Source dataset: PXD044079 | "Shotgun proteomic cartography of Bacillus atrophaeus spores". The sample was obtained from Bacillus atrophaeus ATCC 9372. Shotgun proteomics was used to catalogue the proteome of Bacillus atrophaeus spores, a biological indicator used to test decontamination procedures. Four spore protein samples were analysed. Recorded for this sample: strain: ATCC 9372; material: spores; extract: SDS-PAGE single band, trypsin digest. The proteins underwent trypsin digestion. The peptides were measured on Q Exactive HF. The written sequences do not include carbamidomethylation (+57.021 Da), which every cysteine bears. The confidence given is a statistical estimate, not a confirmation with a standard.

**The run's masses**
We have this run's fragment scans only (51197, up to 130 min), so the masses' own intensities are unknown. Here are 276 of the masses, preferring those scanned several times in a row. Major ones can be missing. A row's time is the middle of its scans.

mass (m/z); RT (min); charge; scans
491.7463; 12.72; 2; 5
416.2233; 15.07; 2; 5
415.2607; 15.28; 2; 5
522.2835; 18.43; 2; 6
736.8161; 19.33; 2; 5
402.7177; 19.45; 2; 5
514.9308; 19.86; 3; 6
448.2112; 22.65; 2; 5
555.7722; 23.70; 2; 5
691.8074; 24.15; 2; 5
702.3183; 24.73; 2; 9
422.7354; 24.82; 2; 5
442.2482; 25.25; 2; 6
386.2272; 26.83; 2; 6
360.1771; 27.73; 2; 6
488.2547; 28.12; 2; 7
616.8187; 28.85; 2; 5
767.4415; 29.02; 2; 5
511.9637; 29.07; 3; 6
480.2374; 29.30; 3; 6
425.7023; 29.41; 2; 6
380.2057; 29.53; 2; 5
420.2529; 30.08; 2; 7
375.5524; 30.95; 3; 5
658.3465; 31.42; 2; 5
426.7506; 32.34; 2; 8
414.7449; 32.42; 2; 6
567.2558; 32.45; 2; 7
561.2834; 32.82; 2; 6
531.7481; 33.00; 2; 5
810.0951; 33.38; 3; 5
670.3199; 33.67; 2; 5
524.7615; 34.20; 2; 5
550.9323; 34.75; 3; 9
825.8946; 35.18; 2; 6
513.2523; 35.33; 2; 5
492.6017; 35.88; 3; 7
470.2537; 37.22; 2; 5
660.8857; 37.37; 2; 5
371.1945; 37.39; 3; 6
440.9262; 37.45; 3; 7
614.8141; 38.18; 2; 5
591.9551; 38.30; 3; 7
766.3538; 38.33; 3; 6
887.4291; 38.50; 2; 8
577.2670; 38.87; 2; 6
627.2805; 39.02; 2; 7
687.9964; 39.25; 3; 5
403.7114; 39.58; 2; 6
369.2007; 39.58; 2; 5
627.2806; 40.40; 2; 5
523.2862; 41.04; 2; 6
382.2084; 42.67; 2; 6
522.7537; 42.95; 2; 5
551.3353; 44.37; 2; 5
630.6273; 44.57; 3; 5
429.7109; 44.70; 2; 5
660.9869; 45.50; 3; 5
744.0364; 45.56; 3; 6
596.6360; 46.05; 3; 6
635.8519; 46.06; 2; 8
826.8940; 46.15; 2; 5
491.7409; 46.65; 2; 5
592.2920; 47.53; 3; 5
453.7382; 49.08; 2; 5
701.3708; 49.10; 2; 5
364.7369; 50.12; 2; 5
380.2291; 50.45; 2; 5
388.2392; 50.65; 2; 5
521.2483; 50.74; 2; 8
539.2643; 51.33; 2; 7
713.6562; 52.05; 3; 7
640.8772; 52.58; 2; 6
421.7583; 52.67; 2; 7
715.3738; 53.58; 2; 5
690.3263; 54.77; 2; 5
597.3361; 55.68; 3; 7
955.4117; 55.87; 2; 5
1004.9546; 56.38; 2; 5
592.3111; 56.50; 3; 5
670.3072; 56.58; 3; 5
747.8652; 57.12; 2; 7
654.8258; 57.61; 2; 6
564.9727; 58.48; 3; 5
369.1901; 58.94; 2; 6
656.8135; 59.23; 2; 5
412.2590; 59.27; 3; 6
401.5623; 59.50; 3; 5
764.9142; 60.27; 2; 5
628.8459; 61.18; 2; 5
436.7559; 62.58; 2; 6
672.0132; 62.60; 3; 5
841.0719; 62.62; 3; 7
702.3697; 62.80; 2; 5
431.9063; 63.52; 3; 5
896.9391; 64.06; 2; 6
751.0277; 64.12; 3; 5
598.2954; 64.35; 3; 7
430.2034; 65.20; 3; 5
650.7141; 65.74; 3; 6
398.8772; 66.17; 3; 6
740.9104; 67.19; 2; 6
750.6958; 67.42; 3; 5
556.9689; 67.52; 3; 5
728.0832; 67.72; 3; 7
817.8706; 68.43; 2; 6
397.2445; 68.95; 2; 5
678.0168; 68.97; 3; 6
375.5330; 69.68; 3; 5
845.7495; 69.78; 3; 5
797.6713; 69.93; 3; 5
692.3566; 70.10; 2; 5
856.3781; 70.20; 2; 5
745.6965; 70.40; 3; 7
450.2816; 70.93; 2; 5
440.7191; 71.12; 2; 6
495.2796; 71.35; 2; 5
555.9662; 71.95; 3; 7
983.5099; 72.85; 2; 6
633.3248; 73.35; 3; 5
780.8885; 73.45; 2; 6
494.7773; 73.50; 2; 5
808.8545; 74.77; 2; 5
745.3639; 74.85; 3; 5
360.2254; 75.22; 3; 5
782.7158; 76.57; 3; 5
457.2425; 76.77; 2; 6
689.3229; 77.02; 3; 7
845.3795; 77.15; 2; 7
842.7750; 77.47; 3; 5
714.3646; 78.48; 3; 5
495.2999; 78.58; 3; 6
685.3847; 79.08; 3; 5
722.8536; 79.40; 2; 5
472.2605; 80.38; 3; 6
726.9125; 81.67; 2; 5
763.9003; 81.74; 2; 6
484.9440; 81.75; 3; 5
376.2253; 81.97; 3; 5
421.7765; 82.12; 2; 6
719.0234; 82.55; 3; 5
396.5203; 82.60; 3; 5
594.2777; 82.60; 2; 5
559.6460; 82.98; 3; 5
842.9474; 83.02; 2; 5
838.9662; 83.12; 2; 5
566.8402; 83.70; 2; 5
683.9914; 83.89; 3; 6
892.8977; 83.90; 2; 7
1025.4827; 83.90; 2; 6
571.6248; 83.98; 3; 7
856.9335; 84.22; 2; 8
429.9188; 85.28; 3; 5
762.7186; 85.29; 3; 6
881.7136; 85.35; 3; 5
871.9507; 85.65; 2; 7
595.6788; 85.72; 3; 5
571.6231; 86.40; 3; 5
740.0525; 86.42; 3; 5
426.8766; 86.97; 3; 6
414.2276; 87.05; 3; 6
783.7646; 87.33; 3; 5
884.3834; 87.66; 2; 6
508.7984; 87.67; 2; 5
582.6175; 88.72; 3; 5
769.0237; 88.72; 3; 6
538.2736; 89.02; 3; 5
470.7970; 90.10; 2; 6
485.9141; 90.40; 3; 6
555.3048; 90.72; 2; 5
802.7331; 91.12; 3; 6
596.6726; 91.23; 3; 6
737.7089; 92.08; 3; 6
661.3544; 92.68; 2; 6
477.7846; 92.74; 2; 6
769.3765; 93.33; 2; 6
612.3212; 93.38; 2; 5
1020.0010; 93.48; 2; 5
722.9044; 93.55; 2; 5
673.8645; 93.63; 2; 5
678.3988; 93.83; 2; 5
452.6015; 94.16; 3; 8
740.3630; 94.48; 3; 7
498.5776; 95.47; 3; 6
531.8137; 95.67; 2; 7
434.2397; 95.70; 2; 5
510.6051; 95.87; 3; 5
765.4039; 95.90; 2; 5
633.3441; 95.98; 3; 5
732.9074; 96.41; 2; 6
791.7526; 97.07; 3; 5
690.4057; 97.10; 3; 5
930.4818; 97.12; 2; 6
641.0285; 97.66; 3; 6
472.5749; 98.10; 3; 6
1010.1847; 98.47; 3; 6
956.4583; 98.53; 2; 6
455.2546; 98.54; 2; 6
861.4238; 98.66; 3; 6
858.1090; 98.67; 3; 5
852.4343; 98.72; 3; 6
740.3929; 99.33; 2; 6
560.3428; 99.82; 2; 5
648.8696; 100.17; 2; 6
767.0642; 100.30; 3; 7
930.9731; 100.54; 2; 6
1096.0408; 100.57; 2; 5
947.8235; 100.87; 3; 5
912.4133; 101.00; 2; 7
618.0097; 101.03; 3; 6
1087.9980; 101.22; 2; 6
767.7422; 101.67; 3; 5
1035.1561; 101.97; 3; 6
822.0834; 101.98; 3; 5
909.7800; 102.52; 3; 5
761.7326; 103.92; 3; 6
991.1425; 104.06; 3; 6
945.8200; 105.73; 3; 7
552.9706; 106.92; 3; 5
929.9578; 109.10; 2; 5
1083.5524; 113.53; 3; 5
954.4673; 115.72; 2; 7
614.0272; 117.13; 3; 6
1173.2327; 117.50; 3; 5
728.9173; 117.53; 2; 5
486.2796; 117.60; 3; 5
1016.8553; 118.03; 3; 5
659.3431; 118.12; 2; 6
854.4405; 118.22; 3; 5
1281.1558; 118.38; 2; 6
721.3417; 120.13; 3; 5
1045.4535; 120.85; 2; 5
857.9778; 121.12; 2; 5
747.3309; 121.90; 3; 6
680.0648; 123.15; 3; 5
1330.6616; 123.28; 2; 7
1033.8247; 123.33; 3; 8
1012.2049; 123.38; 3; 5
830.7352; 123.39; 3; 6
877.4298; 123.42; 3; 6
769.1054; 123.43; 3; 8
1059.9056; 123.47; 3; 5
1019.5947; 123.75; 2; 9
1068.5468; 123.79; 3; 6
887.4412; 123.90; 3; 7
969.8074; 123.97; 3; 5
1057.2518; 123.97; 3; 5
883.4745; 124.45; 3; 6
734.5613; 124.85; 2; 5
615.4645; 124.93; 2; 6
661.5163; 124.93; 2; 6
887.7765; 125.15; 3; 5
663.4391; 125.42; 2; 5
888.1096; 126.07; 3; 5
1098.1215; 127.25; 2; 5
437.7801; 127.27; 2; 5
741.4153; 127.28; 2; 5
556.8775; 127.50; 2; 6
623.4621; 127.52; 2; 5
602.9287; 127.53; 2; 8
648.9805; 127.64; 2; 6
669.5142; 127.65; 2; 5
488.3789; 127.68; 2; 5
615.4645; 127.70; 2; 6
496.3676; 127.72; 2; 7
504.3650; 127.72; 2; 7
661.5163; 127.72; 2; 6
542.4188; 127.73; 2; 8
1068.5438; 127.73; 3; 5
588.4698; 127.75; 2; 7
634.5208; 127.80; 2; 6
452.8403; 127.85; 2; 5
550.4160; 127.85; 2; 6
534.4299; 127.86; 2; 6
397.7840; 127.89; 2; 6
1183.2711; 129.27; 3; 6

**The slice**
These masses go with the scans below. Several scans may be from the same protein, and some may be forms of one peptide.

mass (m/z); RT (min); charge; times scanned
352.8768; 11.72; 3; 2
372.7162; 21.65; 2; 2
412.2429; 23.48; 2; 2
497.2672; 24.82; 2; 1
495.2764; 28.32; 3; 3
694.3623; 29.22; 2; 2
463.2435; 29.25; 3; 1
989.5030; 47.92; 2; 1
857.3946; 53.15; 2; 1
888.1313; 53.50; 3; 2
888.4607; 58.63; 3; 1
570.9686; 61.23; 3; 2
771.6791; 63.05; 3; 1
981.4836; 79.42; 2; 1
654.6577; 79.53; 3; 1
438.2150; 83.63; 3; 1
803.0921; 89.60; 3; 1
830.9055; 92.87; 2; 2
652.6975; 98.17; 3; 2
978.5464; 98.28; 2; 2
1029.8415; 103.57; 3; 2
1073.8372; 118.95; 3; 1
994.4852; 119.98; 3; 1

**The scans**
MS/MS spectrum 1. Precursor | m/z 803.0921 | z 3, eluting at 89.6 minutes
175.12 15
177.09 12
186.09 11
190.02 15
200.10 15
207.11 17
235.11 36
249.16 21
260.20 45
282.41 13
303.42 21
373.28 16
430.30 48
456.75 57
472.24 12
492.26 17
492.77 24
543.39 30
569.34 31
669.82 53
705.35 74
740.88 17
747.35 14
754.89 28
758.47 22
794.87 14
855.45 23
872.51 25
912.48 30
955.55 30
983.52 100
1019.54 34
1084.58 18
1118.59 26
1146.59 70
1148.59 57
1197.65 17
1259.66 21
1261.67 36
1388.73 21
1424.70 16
Likeliest peptide: RIEAVTGQGAYLEM[Oxidation]NSQIGLLK
ID confidence: secure
Marked peaks: 186.09 (internal GQ), 207.11 (internal AY-CO), 235.11 (internal AY), 260.20 (y2), 373.28 (y3), 430.30 (y4), 456.75 (b9^2), 492.26 (b10^2), 543.39 (y5), 569.34 (b5), 758.47 (y7), 855.45 (b8), 872.51 (y8), 912.48 (b9), 955.55 (y9-CH4SO), 983.52 (b10), 1019.54 (y9), 1118.59 (a11), 1146.59 (b11), 1148.59 (y10), 1259.66 (b12), 1261.67 (y11), 1388.73 (b13)

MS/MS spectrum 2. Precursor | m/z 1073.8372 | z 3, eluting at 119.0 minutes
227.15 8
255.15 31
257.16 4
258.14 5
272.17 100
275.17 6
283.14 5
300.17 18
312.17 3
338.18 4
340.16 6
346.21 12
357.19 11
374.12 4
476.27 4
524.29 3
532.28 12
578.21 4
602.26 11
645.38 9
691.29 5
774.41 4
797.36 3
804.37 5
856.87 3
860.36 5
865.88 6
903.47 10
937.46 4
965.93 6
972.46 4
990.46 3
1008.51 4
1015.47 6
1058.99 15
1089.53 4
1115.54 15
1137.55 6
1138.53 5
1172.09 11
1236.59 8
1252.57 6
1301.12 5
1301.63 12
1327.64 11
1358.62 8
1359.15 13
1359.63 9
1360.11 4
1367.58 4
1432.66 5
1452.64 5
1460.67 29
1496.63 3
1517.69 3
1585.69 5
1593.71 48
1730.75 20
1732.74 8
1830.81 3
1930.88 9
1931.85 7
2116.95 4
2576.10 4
Likeliest peptide: WIGFDEELLSVTVHPEDDEAYELWAQK
ID confidence: probable
Marked peaks: 257.16 (y2-H2O), 258.14 (y2-NH3), 272.17 (a2), 275.17 (y2), 300.17 (b2), 338.18 (internal TVH), 346.21 (y3), 357.19 (b3), 374.12 (internal DEE), 532.28 (y4), 645.38 (y5), 774.41 (y6), 797.36 (y13^2), 856.87 (y14-H2O^2), 865.88 (y14^2), 937.46 (y7), 965.93 (y16^2), 972.46 (b8-H2O), 990.46 (b8), 1008.51 (y8), 1015.47 (y17^2), 1058.99 (y18^2), 1115.54 (y19^2), 1137.55 (y9), 1172.09 (y20^2), 1236.59 (y21^2), 1252.57 (y10), 1301.12 (y22^2), 1358.62 (y23^2), 1367.58 (y11), 1460.67 (y25^2), 1496.63 (y12), 1593.71 (y13), 1730.75 (y14), 1930.88 (y16), 2116.95 (y18)

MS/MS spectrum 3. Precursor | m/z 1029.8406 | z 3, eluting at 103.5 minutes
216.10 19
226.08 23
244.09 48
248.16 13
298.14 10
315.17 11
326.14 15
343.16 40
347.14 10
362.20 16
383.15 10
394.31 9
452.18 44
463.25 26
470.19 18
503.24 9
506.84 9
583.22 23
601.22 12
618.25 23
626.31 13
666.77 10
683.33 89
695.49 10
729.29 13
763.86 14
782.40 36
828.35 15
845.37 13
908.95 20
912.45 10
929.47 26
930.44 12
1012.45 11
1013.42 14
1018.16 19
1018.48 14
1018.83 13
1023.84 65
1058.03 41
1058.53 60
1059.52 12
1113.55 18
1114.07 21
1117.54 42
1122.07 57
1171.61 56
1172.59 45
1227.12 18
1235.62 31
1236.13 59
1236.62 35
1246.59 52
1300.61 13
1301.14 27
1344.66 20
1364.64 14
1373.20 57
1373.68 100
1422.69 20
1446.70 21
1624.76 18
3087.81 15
Likeliest peptide: QDVGSMQVQGGALRDVTVESTFVGYTNTK
ID confidence: secure
Marked peaks: 216.10 (a2), 226.08 (b2-H2O), 244.09 (b2), 248.16 (y2), 315.17 (a3), 326.14 (b3-NH3), 343.16 (b3), 347.14 (internal SMQ), 362.20 (y3), 383.15 (b4-NH3), 463.25 (y4), 470.19 (b5-NH3), 601.22 (b6-NH3), 618.25 (b6), 626.31 (y5), 683.33 (y6), 729.29 (b7-NH3), 782.40 (y7), 828.35 (b8-NH3), 845.37 (b8), 908.95 (y16^2), 912.45 (y8-NH3), 929.47 (y8), 1012.45 (b10-H2O), 1013.42 (b10-NH3), 1023.84 (precursor-H2O^3), 1058.03 (y20^2), 1058.53 (y20^2+i), 1113.55 (y21-NH3^2), 1117.54 (y10), 1122.07 (y21^2), 1171.61 (y22^2), 1227.12 (y23-NH3^2), 1235.62 (y23^2), 1246.59 (y11), 1301.14 (y24^2), 1344.66 (y25^2), 1364.64 (y26-NH3^2), 1373.20 (y26^2), 1422.69 (y27^2), 1446.70 (y13), 1624.76 (b16-NH3)

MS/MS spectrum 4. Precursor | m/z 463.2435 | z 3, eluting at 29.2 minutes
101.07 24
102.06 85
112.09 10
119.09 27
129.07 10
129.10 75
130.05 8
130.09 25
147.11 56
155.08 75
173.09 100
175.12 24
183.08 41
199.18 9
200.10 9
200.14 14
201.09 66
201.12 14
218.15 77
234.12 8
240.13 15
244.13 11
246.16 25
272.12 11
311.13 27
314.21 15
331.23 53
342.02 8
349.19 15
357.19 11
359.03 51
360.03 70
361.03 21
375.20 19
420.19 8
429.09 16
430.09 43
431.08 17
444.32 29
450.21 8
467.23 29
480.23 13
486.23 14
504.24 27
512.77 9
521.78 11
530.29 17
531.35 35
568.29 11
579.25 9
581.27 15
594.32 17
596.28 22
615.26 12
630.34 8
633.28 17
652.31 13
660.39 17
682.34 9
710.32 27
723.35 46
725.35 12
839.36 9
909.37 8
Likeliest peptide: EAQRENESLLAK
ID confidence: secure
Marked peaks: 101.07 (immonium Q), 102.06 (a1), 112.09 (immonium R-NH3), 129.10 (y1-H2O), 130.09 (y1-NH3), 147.11 (y1), 173.09 (a2), 183.08 (b2-H2O), 200.10 (internal AQ), 200.14 (y2-H2O), 201.09 (b2), 201.12 (y2-NH3), 218.15 (y2), 234.12 (b4-H2O^2), 311.13 (b3-H2O), 314.21 (y3-NH3), 331.23 (y3), 420.19 (b7-H2O^2), 444.32 (y4), 467.23 (b4-H2O), 521.78 (y9-NH3^2), 530.29 (y9^2), 531.35 (y5), 594.32 (y10^2), 596.28 (b5-H2O), 660.39 (y6), 710.32 (b6-H2O), 839.36 (b7-H2O)

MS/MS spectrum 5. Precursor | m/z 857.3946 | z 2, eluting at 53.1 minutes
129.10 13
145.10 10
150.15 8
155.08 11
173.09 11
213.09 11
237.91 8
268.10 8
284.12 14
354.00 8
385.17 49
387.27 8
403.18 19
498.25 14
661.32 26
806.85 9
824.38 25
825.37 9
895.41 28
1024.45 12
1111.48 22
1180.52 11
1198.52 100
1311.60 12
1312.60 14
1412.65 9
Likeliest peptide: ATETISSEAYGQDDVK
ID confidence: secure
Marked peaks: 129.10 (y1-H2O), 145.10 (a2), 155.08 (b2-H2O), 173.09 (b2), 284.12 (b3-H2O), 385.17 (b4-H2O), 403.18 (b4), 498.25 (b5-H2O), 661.32 (y6), 824.38 (y7), 895.41 (y8), 1024.45 (y9), 1111.48 (y10), 1180.52 (y11-H2O), 1198.52 (y11), 1311.60 (y12), 1312.60 (y12+i), 1412.65 (y13)

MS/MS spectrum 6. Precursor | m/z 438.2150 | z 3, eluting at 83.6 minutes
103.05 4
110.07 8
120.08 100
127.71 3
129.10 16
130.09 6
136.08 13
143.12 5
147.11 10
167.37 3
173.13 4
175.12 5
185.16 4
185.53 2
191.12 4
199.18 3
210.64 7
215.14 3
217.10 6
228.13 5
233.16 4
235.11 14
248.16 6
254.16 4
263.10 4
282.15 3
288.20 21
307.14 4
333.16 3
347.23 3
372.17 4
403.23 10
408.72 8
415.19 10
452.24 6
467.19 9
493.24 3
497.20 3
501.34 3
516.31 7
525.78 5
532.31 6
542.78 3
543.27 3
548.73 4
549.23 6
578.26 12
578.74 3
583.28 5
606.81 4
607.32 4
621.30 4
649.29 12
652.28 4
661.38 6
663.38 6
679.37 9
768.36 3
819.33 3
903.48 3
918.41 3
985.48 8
Likeliest peptide: FDFSHFGQVTK
ID confidence: secure
Marked peaks: 110.07 (immonium H), 120.08 (immonium F), 129.10 (y1-H2O), 130.09 (y1-NH3), 147.11 (y1), 228.13 (internal QV), 235.11 (a2), 248.16 (y2), 263.10 (b2), 333.16 (internal FGQ), 347.23 (y3), 372.17 (internal FSH), 408.72 (y7^2), 452.24 (y8^2), 497.20 (b4), 525.78 (y9^2), 532.31 (y5), 583.28 (y10^2), 679.37 (y6), 903.48 (y8)

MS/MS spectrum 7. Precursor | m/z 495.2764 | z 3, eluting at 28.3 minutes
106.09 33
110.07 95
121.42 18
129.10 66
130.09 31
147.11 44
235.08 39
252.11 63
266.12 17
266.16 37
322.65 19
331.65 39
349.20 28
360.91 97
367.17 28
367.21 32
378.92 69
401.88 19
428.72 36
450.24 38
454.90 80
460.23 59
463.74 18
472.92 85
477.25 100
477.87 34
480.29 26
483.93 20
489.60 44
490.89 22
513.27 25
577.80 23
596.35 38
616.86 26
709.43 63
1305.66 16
Likeliest peptide: NHTATHLLHQALK
ID confidence: secure
Marked peaks: 110.07 (immonium H), 129.10 (y1-H2O), 130.09 (y1-NH3), 147.11 (y1), 235.08 (b2-NH3), 252.11 (b2), 322.65 (b6-H2O^2), 331.65 (b6^2), 450.24 (internal LHQA), 480.29 (y8^2), 489.60 (precursor-NH3^3), 513.27 (b9^2), 596.35 (y5), 616.86 (y11^2), 709.43 (y6)

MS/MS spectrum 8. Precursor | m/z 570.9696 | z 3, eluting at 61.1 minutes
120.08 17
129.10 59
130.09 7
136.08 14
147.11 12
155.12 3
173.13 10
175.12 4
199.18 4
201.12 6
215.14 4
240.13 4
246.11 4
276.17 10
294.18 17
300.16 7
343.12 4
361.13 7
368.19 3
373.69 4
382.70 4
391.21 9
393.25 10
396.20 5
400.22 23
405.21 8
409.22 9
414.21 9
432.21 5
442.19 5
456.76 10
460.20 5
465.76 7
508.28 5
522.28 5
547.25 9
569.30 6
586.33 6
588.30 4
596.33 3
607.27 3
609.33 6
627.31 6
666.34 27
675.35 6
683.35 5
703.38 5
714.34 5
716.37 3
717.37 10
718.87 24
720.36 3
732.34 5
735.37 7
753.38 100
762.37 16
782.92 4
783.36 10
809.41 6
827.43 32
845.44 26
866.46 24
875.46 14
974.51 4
Likeliest peptide: EKDKGSSLISGTDVFK
ID confidence: secure
Marked peaks: 120.08 (immonium F), 129.10 (y1-H2O), 130.09 (y1-NH3), 147.11 (y1), 173.13 (internal SL-CO), 201.12 (internal SL), 240.13 (b2-H2O), 246.11 (internal SGT), 276.17 (y2-H2O), 294.18 (y2), 361.13 (internal SGTD), 368.19 (y7-H2O^2), 393.25 (y3), 414.21 (b8-H2O^2), 508.28 (y4), 609.33 (y5), 627.31 (b6-H2O), 666.34 (y6), 714.34 (b7-H2O), 718.87 (y14-NH3^2), 735.37 (y7-H2O), 753.38 (y7), 782.92 (y15-NH3^2), 827.43 (b8-H2O), 845.44 (b8), 866.46 (y8)

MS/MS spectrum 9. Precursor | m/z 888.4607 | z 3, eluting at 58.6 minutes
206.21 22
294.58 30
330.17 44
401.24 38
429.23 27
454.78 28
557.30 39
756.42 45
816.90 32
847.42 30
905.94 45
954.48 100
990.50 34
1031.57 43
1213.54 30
Likeliest peptide: ITDVQKAPN[Deamidated]GQNVHEGLVESGTLQK
ID confidence: uncertain
Competing matches: ITDVQKAPNGQN[Deamidated]VHEGLVESGTLQK (outside chance); ITDVQKAPNGQ[Deamidated]NVHEGLVESGTLQK (outside chance)
The site of the modification is ambiguous.
Marked peaks, assuming the first: 330.17 (b3), 401.24 (a4), 429.23 (b4), 557.30 (b5), 756.42 (b7), 816.90 (b15^2), 905.94 (y17^2), 954.48 (y18^2), 1031.57 (y10)

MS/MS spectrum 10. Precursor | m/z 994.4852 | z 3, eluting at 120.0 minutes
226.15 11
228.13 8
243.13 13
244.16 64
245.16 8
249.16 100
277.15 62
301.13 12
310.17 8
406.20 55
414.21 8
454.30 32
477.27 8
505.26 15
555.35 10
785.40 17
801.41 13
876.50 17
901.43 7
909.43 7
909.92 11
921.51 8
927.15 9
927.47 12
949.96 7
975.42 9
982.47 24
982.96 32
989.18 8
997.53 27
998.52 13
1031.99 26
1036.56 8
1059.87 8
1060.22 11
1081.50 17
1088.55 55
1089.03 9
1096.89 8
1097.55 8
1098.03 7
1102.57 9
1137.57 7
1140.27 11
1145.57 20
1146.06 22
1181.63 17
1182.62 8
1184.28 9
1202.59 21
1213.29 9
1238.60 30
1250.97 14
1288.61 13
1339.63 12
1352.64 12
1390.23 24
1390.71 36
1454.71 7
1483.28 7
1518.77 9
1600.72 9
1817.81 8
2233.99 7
Likeliest peptide: YLEVWNLVFSEFN[Deamidated]HNPDGTYTPLPK
ID confidence: uncertain
Competing matches: YLEVWNLVFSEFNHNPDGTYTPLPK isolated at M+1 (outside chance); YLEVWN[Deamidated]LVFSEFNHNPDGTYTPLPK (outside chance)
Marked peaks, assuming the first: 226.15 (y2-H2O), 228.13 (internal NL), 243.13 (internal LE), 244.16 (y2), 249.16 (a2), 277.15 (b2), 301.13 (internal WN), 406.20 (b3), 414.21 (internal WNL), 454.30 (y4), 477.27 (a4), 505.26 (b4), 555.35 (y5), 876.50 (y8), 901.43 (b7-NH3), 909.43 (y16^2), 982.96 (y17^2), 1088.55 (y10), 1089.03 (y19^2), 1146.06 (y20^2), 1202.59 (y11), 1288.61 (y22^2), 1454.71 (y13), 1817.81 (y16)

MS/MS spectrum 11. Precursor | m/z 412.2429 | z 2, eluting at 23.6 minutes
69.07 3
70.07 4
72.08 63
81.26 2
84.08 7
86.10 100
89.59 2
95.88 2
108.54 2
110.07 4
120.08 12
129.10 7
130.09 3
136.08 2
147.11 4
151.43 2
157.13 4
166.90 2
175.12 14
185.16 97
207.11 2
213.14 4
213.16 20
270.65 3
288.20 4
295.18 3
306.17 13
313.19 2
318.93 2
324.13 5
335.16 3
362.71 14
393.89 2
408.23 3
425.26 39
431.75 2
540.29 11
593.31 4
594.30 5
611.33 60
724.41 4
Likeliest peptide: VIADHIR
ID confidence: secure
Marked peaks: 72.08 (immonium V), 86.10 (immonium L/I), 110.07 (immonium H), 175.12 (y1), 185.16 (a2), 213.16 (b2), 270.65 (y4^2), 288.20 (y2), 306.17 (y5^2), 324.13 (internal ADH), 362.71 (y6^2), 408.23 (y3-NH3), 425.26 (y3), 540.29 (y4), 593.31 (y5-H2O), 594.30 (y5-NH3), 611.33 (y5), 724.41 (y6)

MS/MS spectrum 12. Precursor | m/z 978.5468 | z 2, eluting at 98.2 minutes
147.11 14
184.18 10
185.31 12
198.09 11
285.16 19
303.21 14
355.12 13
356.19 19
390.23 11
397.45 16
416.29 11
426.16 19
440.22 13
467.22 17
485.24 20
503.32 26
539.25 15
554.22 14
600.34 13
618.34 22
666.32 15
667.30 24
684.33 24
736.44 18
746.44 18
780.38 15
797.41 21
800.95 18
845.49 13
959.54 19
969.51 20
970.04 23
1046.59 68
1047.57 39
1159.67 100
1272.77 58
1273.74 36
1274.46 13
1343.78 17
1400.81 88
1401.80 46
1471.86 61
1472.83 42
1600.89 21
Likeliest peptide: LGNAEAGAILSNVKDISGVK
ID confidence: secure
Marked peaks: 147.11 (y1), 285.16 (b3), 303.21 (y3), 356.19 (b4), 390.23 (y4), 467.22 (b5-H2O), 485.24 (b5), 503.32 (y5), 539.25 (b6-NH3), 600.34 (y6-H2O), 618.34 (y6), 666.32 (b8-H2O), 667.30 (b8-NH3), 684.33 (b8), 736.44 (y15^2), 746.44 (y7), 780.38 (b9-NH3), 797.41 (b9), 800.95 (y16^2), 845.49 (y8), 959.54 (y9), 970.04 (precursor-NH3^2), 1046.59 (y10), 1159.67 (y11), 1272.77 (y12), 1343.78 (y13), 1400.81 (y14), 1471.86 (y15), 1600.89 (y16)

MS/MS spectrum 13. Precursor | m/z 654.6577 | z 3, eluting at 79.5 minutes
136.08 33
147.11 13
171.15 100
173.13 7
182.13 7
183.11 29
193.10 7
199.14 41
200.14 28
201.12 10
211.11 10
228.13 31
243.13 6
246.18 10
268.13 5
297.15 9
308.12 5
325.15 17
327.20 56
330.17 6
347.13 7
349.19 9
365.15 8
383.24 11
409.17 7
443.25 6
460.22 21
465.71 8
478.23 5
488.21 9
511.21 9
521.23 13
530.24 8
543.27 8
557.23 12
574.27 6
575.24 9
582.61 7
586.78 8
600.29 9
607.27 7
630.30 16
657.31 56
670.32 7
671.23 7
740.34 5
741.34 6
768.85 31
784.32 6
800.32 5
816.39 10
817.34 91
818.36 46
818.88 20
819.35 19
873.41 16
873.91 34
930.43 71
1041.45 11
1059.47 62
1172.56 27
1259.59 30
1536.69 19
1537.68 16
Likeliest peptide: VVQVGGYSLELCGGCHVK
ID confidence: secure
Marked peaks: 136.08 (immonium Y), 147.11 (y1), 171.15 (a2), 173.13 (internal SL-CO), 183.11 (internal SL-H2O), 199.14 (b2), 200.14 (internal VQ-CO), 201.12 (internal SL), 228.13 (internal VQ), 243.13 (internal LE), 246.18 (y2), 308.12 (internal GYS), 327.20 (b3), 330.17 (internal SLE), 365.15 (internal GGYS), 383.24 (y3), 409.17 (y7^2), 443.25 (internal SLEL), 465.71 (y8^2), 521.23 (y9-H2O^2), 530.24 (y9^2), 543.27 (y4), 586.78 (y10^2), 600.29 (y5), 630.30 (y11^2), 657.31 (y6), 740.34 (y13^2), 768.85 (y14^2), 800.32 (y7-NH3), 817.34 (y7), 873.41 (y16-H2O^2), 873.91 (y16-NH3^2), 930.43 (y8), 1041.45 (y9-H2O), 1059.47 (y9), 1172.56 (y10), 1259.59 (y11), 1536.69 (y14)

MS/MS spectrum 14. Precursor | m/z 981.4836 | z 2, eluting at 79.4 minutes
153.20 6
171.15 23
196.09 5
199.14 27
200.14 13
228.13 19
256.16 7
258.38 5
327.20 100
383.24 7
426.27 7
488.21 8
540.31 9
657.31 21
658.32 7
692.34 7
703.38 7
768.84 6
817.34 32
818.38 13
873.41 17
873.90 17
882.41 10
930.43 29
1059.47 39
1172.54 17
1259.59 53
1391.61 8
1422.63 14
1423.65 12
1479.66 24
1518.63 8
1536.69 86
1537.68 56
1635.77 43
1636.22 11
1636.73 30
The same neutral mass as scan 13, at another charge and at about the same time. The peaks in common include that scan's y6, y7, y8, y9, y10, y11, y14 and y14^2.
Likeliest peptide: VVQVGGYSLELCGGCHVK
ID confidence: secure
Marked peaks: 171.15 (a2), 199.14 (b2), 200.14 (internal VQ-CO), 228.13 (internal VQ), 327.20 (b3), 383.24 (y3), 426.27 (b4), 540.31 (b6), 657.31 (y6), 703.38 (b7), 768.84 (y14^2), 817.34 (y7), 818.38 (y15^2), 873.41 (y16-H2O^2), 873.90 (y16-NH3^2), 882.41 (y16^2), 930.43 (y8), 1059.47 (y9), 1172.54 (y10), 1259.59 (y11), 1422.63 (y12), 1479.66 (y13), 1536.69 (y14), 1635.77 (y15)

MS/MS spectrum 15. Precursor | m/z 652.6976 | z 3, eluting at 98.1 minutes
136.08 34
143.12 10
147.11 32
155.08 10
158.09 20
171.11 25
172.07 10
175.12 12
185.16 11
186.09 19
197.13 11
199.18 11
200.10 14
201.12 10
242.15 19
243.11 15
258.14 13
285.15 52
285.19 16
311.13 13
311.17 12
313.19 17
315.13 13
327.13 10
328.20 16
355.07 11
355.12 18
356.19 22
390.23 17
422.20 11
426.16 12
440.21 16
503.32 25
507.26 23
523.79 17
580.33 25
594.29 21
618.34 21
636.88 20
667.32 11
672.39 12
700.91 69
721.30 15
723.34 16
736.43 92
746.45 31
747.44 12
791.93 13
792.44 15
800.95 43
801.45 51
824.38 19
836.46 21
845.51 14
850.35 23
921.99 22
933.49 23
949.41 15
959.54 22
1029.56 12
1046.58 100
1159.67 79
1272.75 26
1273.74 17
The same neutral mass as scan 12, at another charge and at about the same time. The peaks in common include scan 12's y7, y8, y9, y10, y11, y12, y15^2 and y16^2.
Likeliest peptide: LGNAEAGAILSNVKDISGVK
ID confidence: secure
Marked peaks: 143.12 (a2), 147.11 (y1), 158.09 (internal NA-CO), 171.11 (b2), 172.07 (internal GN), 186.09 (internal NA), 200.10 (internal AGA), 201.12 (internal LS), 242.15 (internal GAI), 243.11 (internal GNA), 258.14 (internal ISG), 285.15 (b3), 285.19 (y3-H2O), 313.19 (internal AGAI), 315.13 (internal NAE), 328.20 (a4), 356.19 (b4), 390.23 (y4), 503.32 (y5), 523.79 (y10^2), 580.33 (y11^2), 618.34 (y6), 636.88 (y12^2), 672.39 (y13^2), 700.91 (y14^2), 736.43 (y15^2), 746.45 (y7), 791.93 (y16-H2O^2), 800.95 (y16^2), 836.46 (y17^2), 845.51 (y8), 921.99 (y19^2), 959.54 (y9), 1029.56 (y10-NH3), 1046.58 (y10), 1159.67 (y11), 1272.75 (y12)

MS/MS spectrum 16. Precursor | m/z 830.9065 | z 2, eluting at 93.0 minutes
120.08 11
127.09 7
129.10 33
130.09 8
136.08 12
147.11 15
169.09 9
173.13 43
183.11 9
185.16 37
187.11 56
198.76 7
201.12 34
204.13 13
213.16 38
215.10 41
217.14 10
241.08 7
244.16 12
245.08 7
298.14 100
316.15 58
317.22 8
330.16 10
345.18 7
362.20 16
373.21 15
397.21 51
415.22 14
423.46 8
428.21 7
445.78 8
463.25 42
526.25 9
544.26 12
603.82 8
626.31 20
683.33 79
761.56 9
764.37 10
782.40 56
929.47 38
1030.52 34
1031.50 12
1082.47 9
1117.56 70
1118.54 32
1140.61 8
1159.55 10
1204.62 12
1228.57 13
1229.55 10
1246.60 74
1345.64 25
Relative to scan 3, this peptide measures about 1426.70 Da lighter. Shared peaks include that scan's y3, y4, y5, y6, y7, y8, y10 and y11.
Likeliest peptide: DVTVESTFVGYTNTK
ID confidence: secure
Marked peaks: 120.08 (immonium F), 129.10 (y1-H2O), 130.09 (y1-NH3), 136.08 (immonium Y), 147.11 (y1), 173.13 (internal VT-CO), 183.11 (internal VT-H2O), 187.11 (a2), 201.12 (internal VT), 215.10 (b2), 298.14 (b3-H2O), 316.15 (b3), 330.16 (internal TVE), 345.18 (y3-NH3), 362.20 (y3), 397.21 (b4-H2O), 415.22 (b4), 463.25 (y4), 526.25 (b5-H2O), 544.26 (b5), 626.31 (y5), 683.33 (y6), 782.40 (y7), 929.47 (y8), 1030.52 (y9), 1117.56 (y10), 1228.57 (y11-H2O), 1229.55 (y11-NH3), 1246.60 (y11)

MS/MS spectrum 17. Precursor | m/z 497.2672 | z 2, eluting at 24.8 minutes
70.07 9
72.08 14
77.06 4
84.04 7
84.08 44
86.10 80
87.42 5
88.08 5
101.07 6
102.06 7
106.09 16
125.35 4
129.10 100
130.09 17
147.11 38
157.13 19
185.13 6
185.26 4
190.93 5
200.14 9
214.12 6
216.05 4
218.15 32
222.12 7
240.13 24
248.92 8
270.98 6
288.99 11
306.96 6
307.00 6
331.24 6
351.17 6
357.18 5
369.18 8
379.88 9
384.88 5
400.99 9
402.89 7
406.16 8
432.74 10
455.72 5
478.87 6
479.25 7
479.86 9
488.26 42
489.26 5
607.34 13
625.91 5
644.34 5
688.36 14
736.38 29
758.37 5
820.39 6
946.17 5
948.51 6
Likeliest peptide: EKEEFIAK
ID confidence: secure
Marked peaks: 84.04 (immonium E-H2O), 84.08 (immonium K-NH3), 86.10 (immonium L/I), 102.06 (a1), 129.10 (y1-H2O), 130.09 (y1-NH3), 147.11 (y1), 157.13 (internal IA-CO), 185.13 (internal IA), 200.14 (y2-H2O), 218.15 (y2), 240.13 (b2-H2O), 331.24 (y3), 369.18 (b3-H2O), 406.16 (internal EEF), 432.74 (y7^2), 488.26 (precursor-H2O^2), 607.34 (y5), 736.38 (y6), 758.37 (b6-H2O)

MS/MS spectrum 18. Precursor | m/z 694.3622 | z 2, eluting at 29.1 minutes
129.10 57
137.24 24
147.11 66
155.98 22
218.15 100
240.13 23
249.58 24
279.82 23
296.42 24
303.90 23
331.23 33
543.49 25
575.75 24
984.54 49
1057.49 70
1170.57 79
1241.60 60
Same neutral mass as scan 4, in a different charge state and at about the same time. Shared peaks include that scan's y1, y2 and y3.
Likeliest peptide: EAQRENESLLAK
ID confidence: probable
Marked peaks: 129.10 (y1-H2O), 147.11 (y1), 218.15 (y2), 331.23 (y3), 1057.49 (b9), 1170.57 (b10), 1241.60 (b11)

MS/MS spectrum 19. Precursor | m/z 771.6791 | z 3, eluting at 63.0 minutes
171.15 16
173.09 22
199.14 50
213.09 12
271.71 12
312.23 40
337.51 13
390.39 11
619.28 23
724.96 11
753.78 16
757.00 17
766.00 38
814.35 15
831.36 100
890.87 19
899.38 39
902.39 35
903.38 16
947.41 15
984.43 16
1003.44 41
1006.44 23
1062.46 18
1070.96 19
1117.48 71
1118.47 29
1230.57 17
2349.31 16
Likeliest peptide: ATETISSEAYGQDDVKNTAFK with a calcium ion in place of two protons (+37.947 Da) (unlocalised)
ID confidence: uncertain
Marked peaks: 173.09 (b2), 766.00 (precursor-NH3^3), 890.87 (y16-NH3^2), 899.38 (y16^2), 947.41 (y17-NH3^2), 1006.44 (y18^2), 1062.46 (y19-NH3^2), 1070.96 (y19^2)

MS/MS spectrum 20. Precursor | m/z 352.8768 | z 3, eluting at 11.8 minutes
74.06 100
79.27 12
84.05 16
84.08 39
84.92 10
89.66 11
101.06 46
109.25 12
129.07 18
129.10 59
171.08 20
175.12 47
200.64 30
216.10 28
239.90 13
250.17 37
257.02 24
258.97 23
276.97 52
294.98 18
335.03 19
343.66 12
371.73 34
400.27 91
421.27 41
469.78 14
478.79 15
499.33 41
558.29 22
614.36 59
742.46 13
Likeliest peptide: TNVKDVPKR
ID confidence: secure
Marked peaks: 74.06 (a1), 84.08 (immonium K-NH3), 175.12 (y1), 200.64 (y3^2), 216.10 (b2), 250.17 (y4^2), 371.73 (y6^2), 400.27 (y3), 421.27 (y7^2), 499.33 (y4), 558.29 (b5), 614.36 (y5), 742.46 (y6)

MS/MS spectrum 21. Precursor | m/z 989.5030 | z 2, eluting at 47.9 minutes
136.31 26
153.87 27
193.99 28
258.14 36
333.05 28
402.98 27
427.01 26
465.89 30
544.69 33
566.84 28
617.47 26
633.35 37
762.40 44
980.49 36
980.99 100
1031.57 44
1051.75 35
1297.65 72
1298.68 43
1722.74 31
Likeliest peptide: APNGQNVHEGLVESGTLQK
ID confidence: uncertain
Marked peaks: 258.14 (y2-NH3), 633.35 (y6), 762.40 (y7), 980.49 (precursor-H2O^2), 980.99 (precursor-NH3^2), 1031.57 (y10), 1297.65 (y12)

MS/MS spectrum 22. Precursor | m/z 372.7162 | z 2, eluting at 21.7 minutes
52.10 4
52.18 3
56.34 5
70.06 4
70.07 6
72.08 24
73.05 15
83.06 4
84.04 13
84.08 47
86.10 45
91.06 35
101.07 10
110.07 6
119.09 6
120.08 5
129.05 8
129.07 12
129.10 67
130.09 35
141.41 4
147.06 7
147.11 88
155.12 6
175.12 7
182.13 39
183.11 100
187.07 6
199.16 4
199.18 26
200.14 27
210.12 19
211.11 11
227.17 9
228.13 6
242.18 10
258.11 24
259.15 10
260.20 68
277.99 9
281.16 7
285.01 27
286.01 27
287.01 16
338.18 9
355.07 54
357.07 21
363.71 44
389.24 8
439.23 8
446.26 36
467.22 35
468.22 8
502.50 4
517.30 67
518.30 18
Likeliest peptide: QVAGELK
ID confidence: secure
Marked peaks: 72.08 (immonium V), 84.04 (immonium E-H2O), 84.08 (immonium K-NH3), 86.10 (immonium L/I), 101.07 (a1), 129.07 (internal AG), 129.10 (y1-H2O), 130.09 (y1-NH3), 147.11 (y1), 187.07 (internal GE), 200.14 (a2), 210.12 (b2-H2O), 211.11 (b2-NH3), 228.13 (b2), 242.18 (y2-H2O), 258.11 (internal AGE), 259.15 (y5^2), 260.20 (y2), 281.16 (b3-H2O), 338.18 (b4-H2O), 363.71 (precursor-H2O^2), 389.24 (y3), 446.26 (y4), 467.22 (b5-H2O), 517.30 (y5)

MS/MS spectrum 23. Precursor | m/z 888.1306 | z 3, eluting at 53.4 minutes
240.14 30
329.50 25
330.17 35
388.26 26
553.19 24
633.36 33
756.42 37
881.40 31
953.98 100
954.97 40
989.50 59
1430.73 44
Likeliest peptide: ITDVQKAPNGQNVHEGLVESGTLQK
ID confidence: uncertain
Marked peaks: 330.17 (b3), 388.26 (y3), 633.36 (y6), 756.42 (b7), 953.98 (y18^2), 989.50 (y19^2)

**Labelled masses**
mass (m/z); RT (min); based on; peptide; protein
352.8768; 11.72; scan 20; TNVKDVPKR; alaS
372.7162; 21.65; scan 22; QVAGELK; alaS
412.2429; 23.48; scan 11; VIADHIR; alaS
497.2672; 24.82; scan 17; EKEEFIAK; alaS
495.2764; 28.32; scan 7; NHTATHLLHQALK; alaS
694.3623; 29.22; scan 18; EAQRENESLLAK; alaS
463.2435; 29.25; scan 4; EAQRENESLLAK; alaS
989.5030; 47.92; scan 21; APNGQNVHEGLVESGTLQK (uncertain); alaS, if the peptide is right
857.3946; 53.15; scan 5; ATETISSEAYGQDDVK; alaS
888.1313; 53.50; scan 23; ITDVQKAPNGQNVHEGLVESGTLQK (uncertain); alaS, if the peptide is right
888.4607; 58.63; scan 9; ITDVQKAPN[Deamidated]GQNVHEGLVESGTLQK (site uncertain); alaS
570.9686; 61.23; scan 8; EKDKGSSLISGTDVFK; alaS
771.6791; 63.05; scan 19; ATETISSEAYGQDDVKNTAFK + a calcium ion in place of two protons (+37.947 Da) (site open) (only a guess); alaS, if the peptide is right
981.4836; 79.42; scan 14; VVQVGGYSLELCGGCHVK; alaS
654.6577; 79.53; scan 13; VVQVGGYSLELCGGCHVK; alaS
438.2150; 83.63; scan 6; FDFSHFGQVTK; alaS
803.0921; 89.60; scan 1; RIEAVTGQGAYLEM[Oxidation]NSQIGLLK; alaS
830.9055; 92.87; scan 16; DVTVESTFVGYTNTK; alaS
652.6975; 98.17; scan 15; LGNAEAGAILSNVKDISGVK; alaS
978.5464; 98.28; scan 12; LGNAEAGAILSNVKDISGVK; alaS
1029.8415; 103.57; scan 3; QDVGSMQVQGGALRDVTVESTFVGYTNTK; alaS
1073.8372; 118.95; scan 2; WIGFDEELLSVTVHPEDDEAYELWAQK; alaS
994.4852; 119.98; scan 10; YLEVWNLVFSEFN[Deamidated]HNPDGTYTPLPK (modification uncertain); alaS

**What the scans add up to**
- Scans 1, 2, 3, 4, 5, 6, 7, 8, 9, 10, 11, 12, 13, 14, 15, 16, 17, 18, 20 and 22: 17 peptides of Alanine--tRNA ligase (alaS, A0ABN3ZBS1). These scans cover residues 117-143, 198-222, 256-271, 277-283, 345-352, 379-394, 438-466, 522-546, 565-577, 598-608, 657-674, 696-733 and 743-774 of its 878 residues. Scans 19, 21 and 23 may belong here too.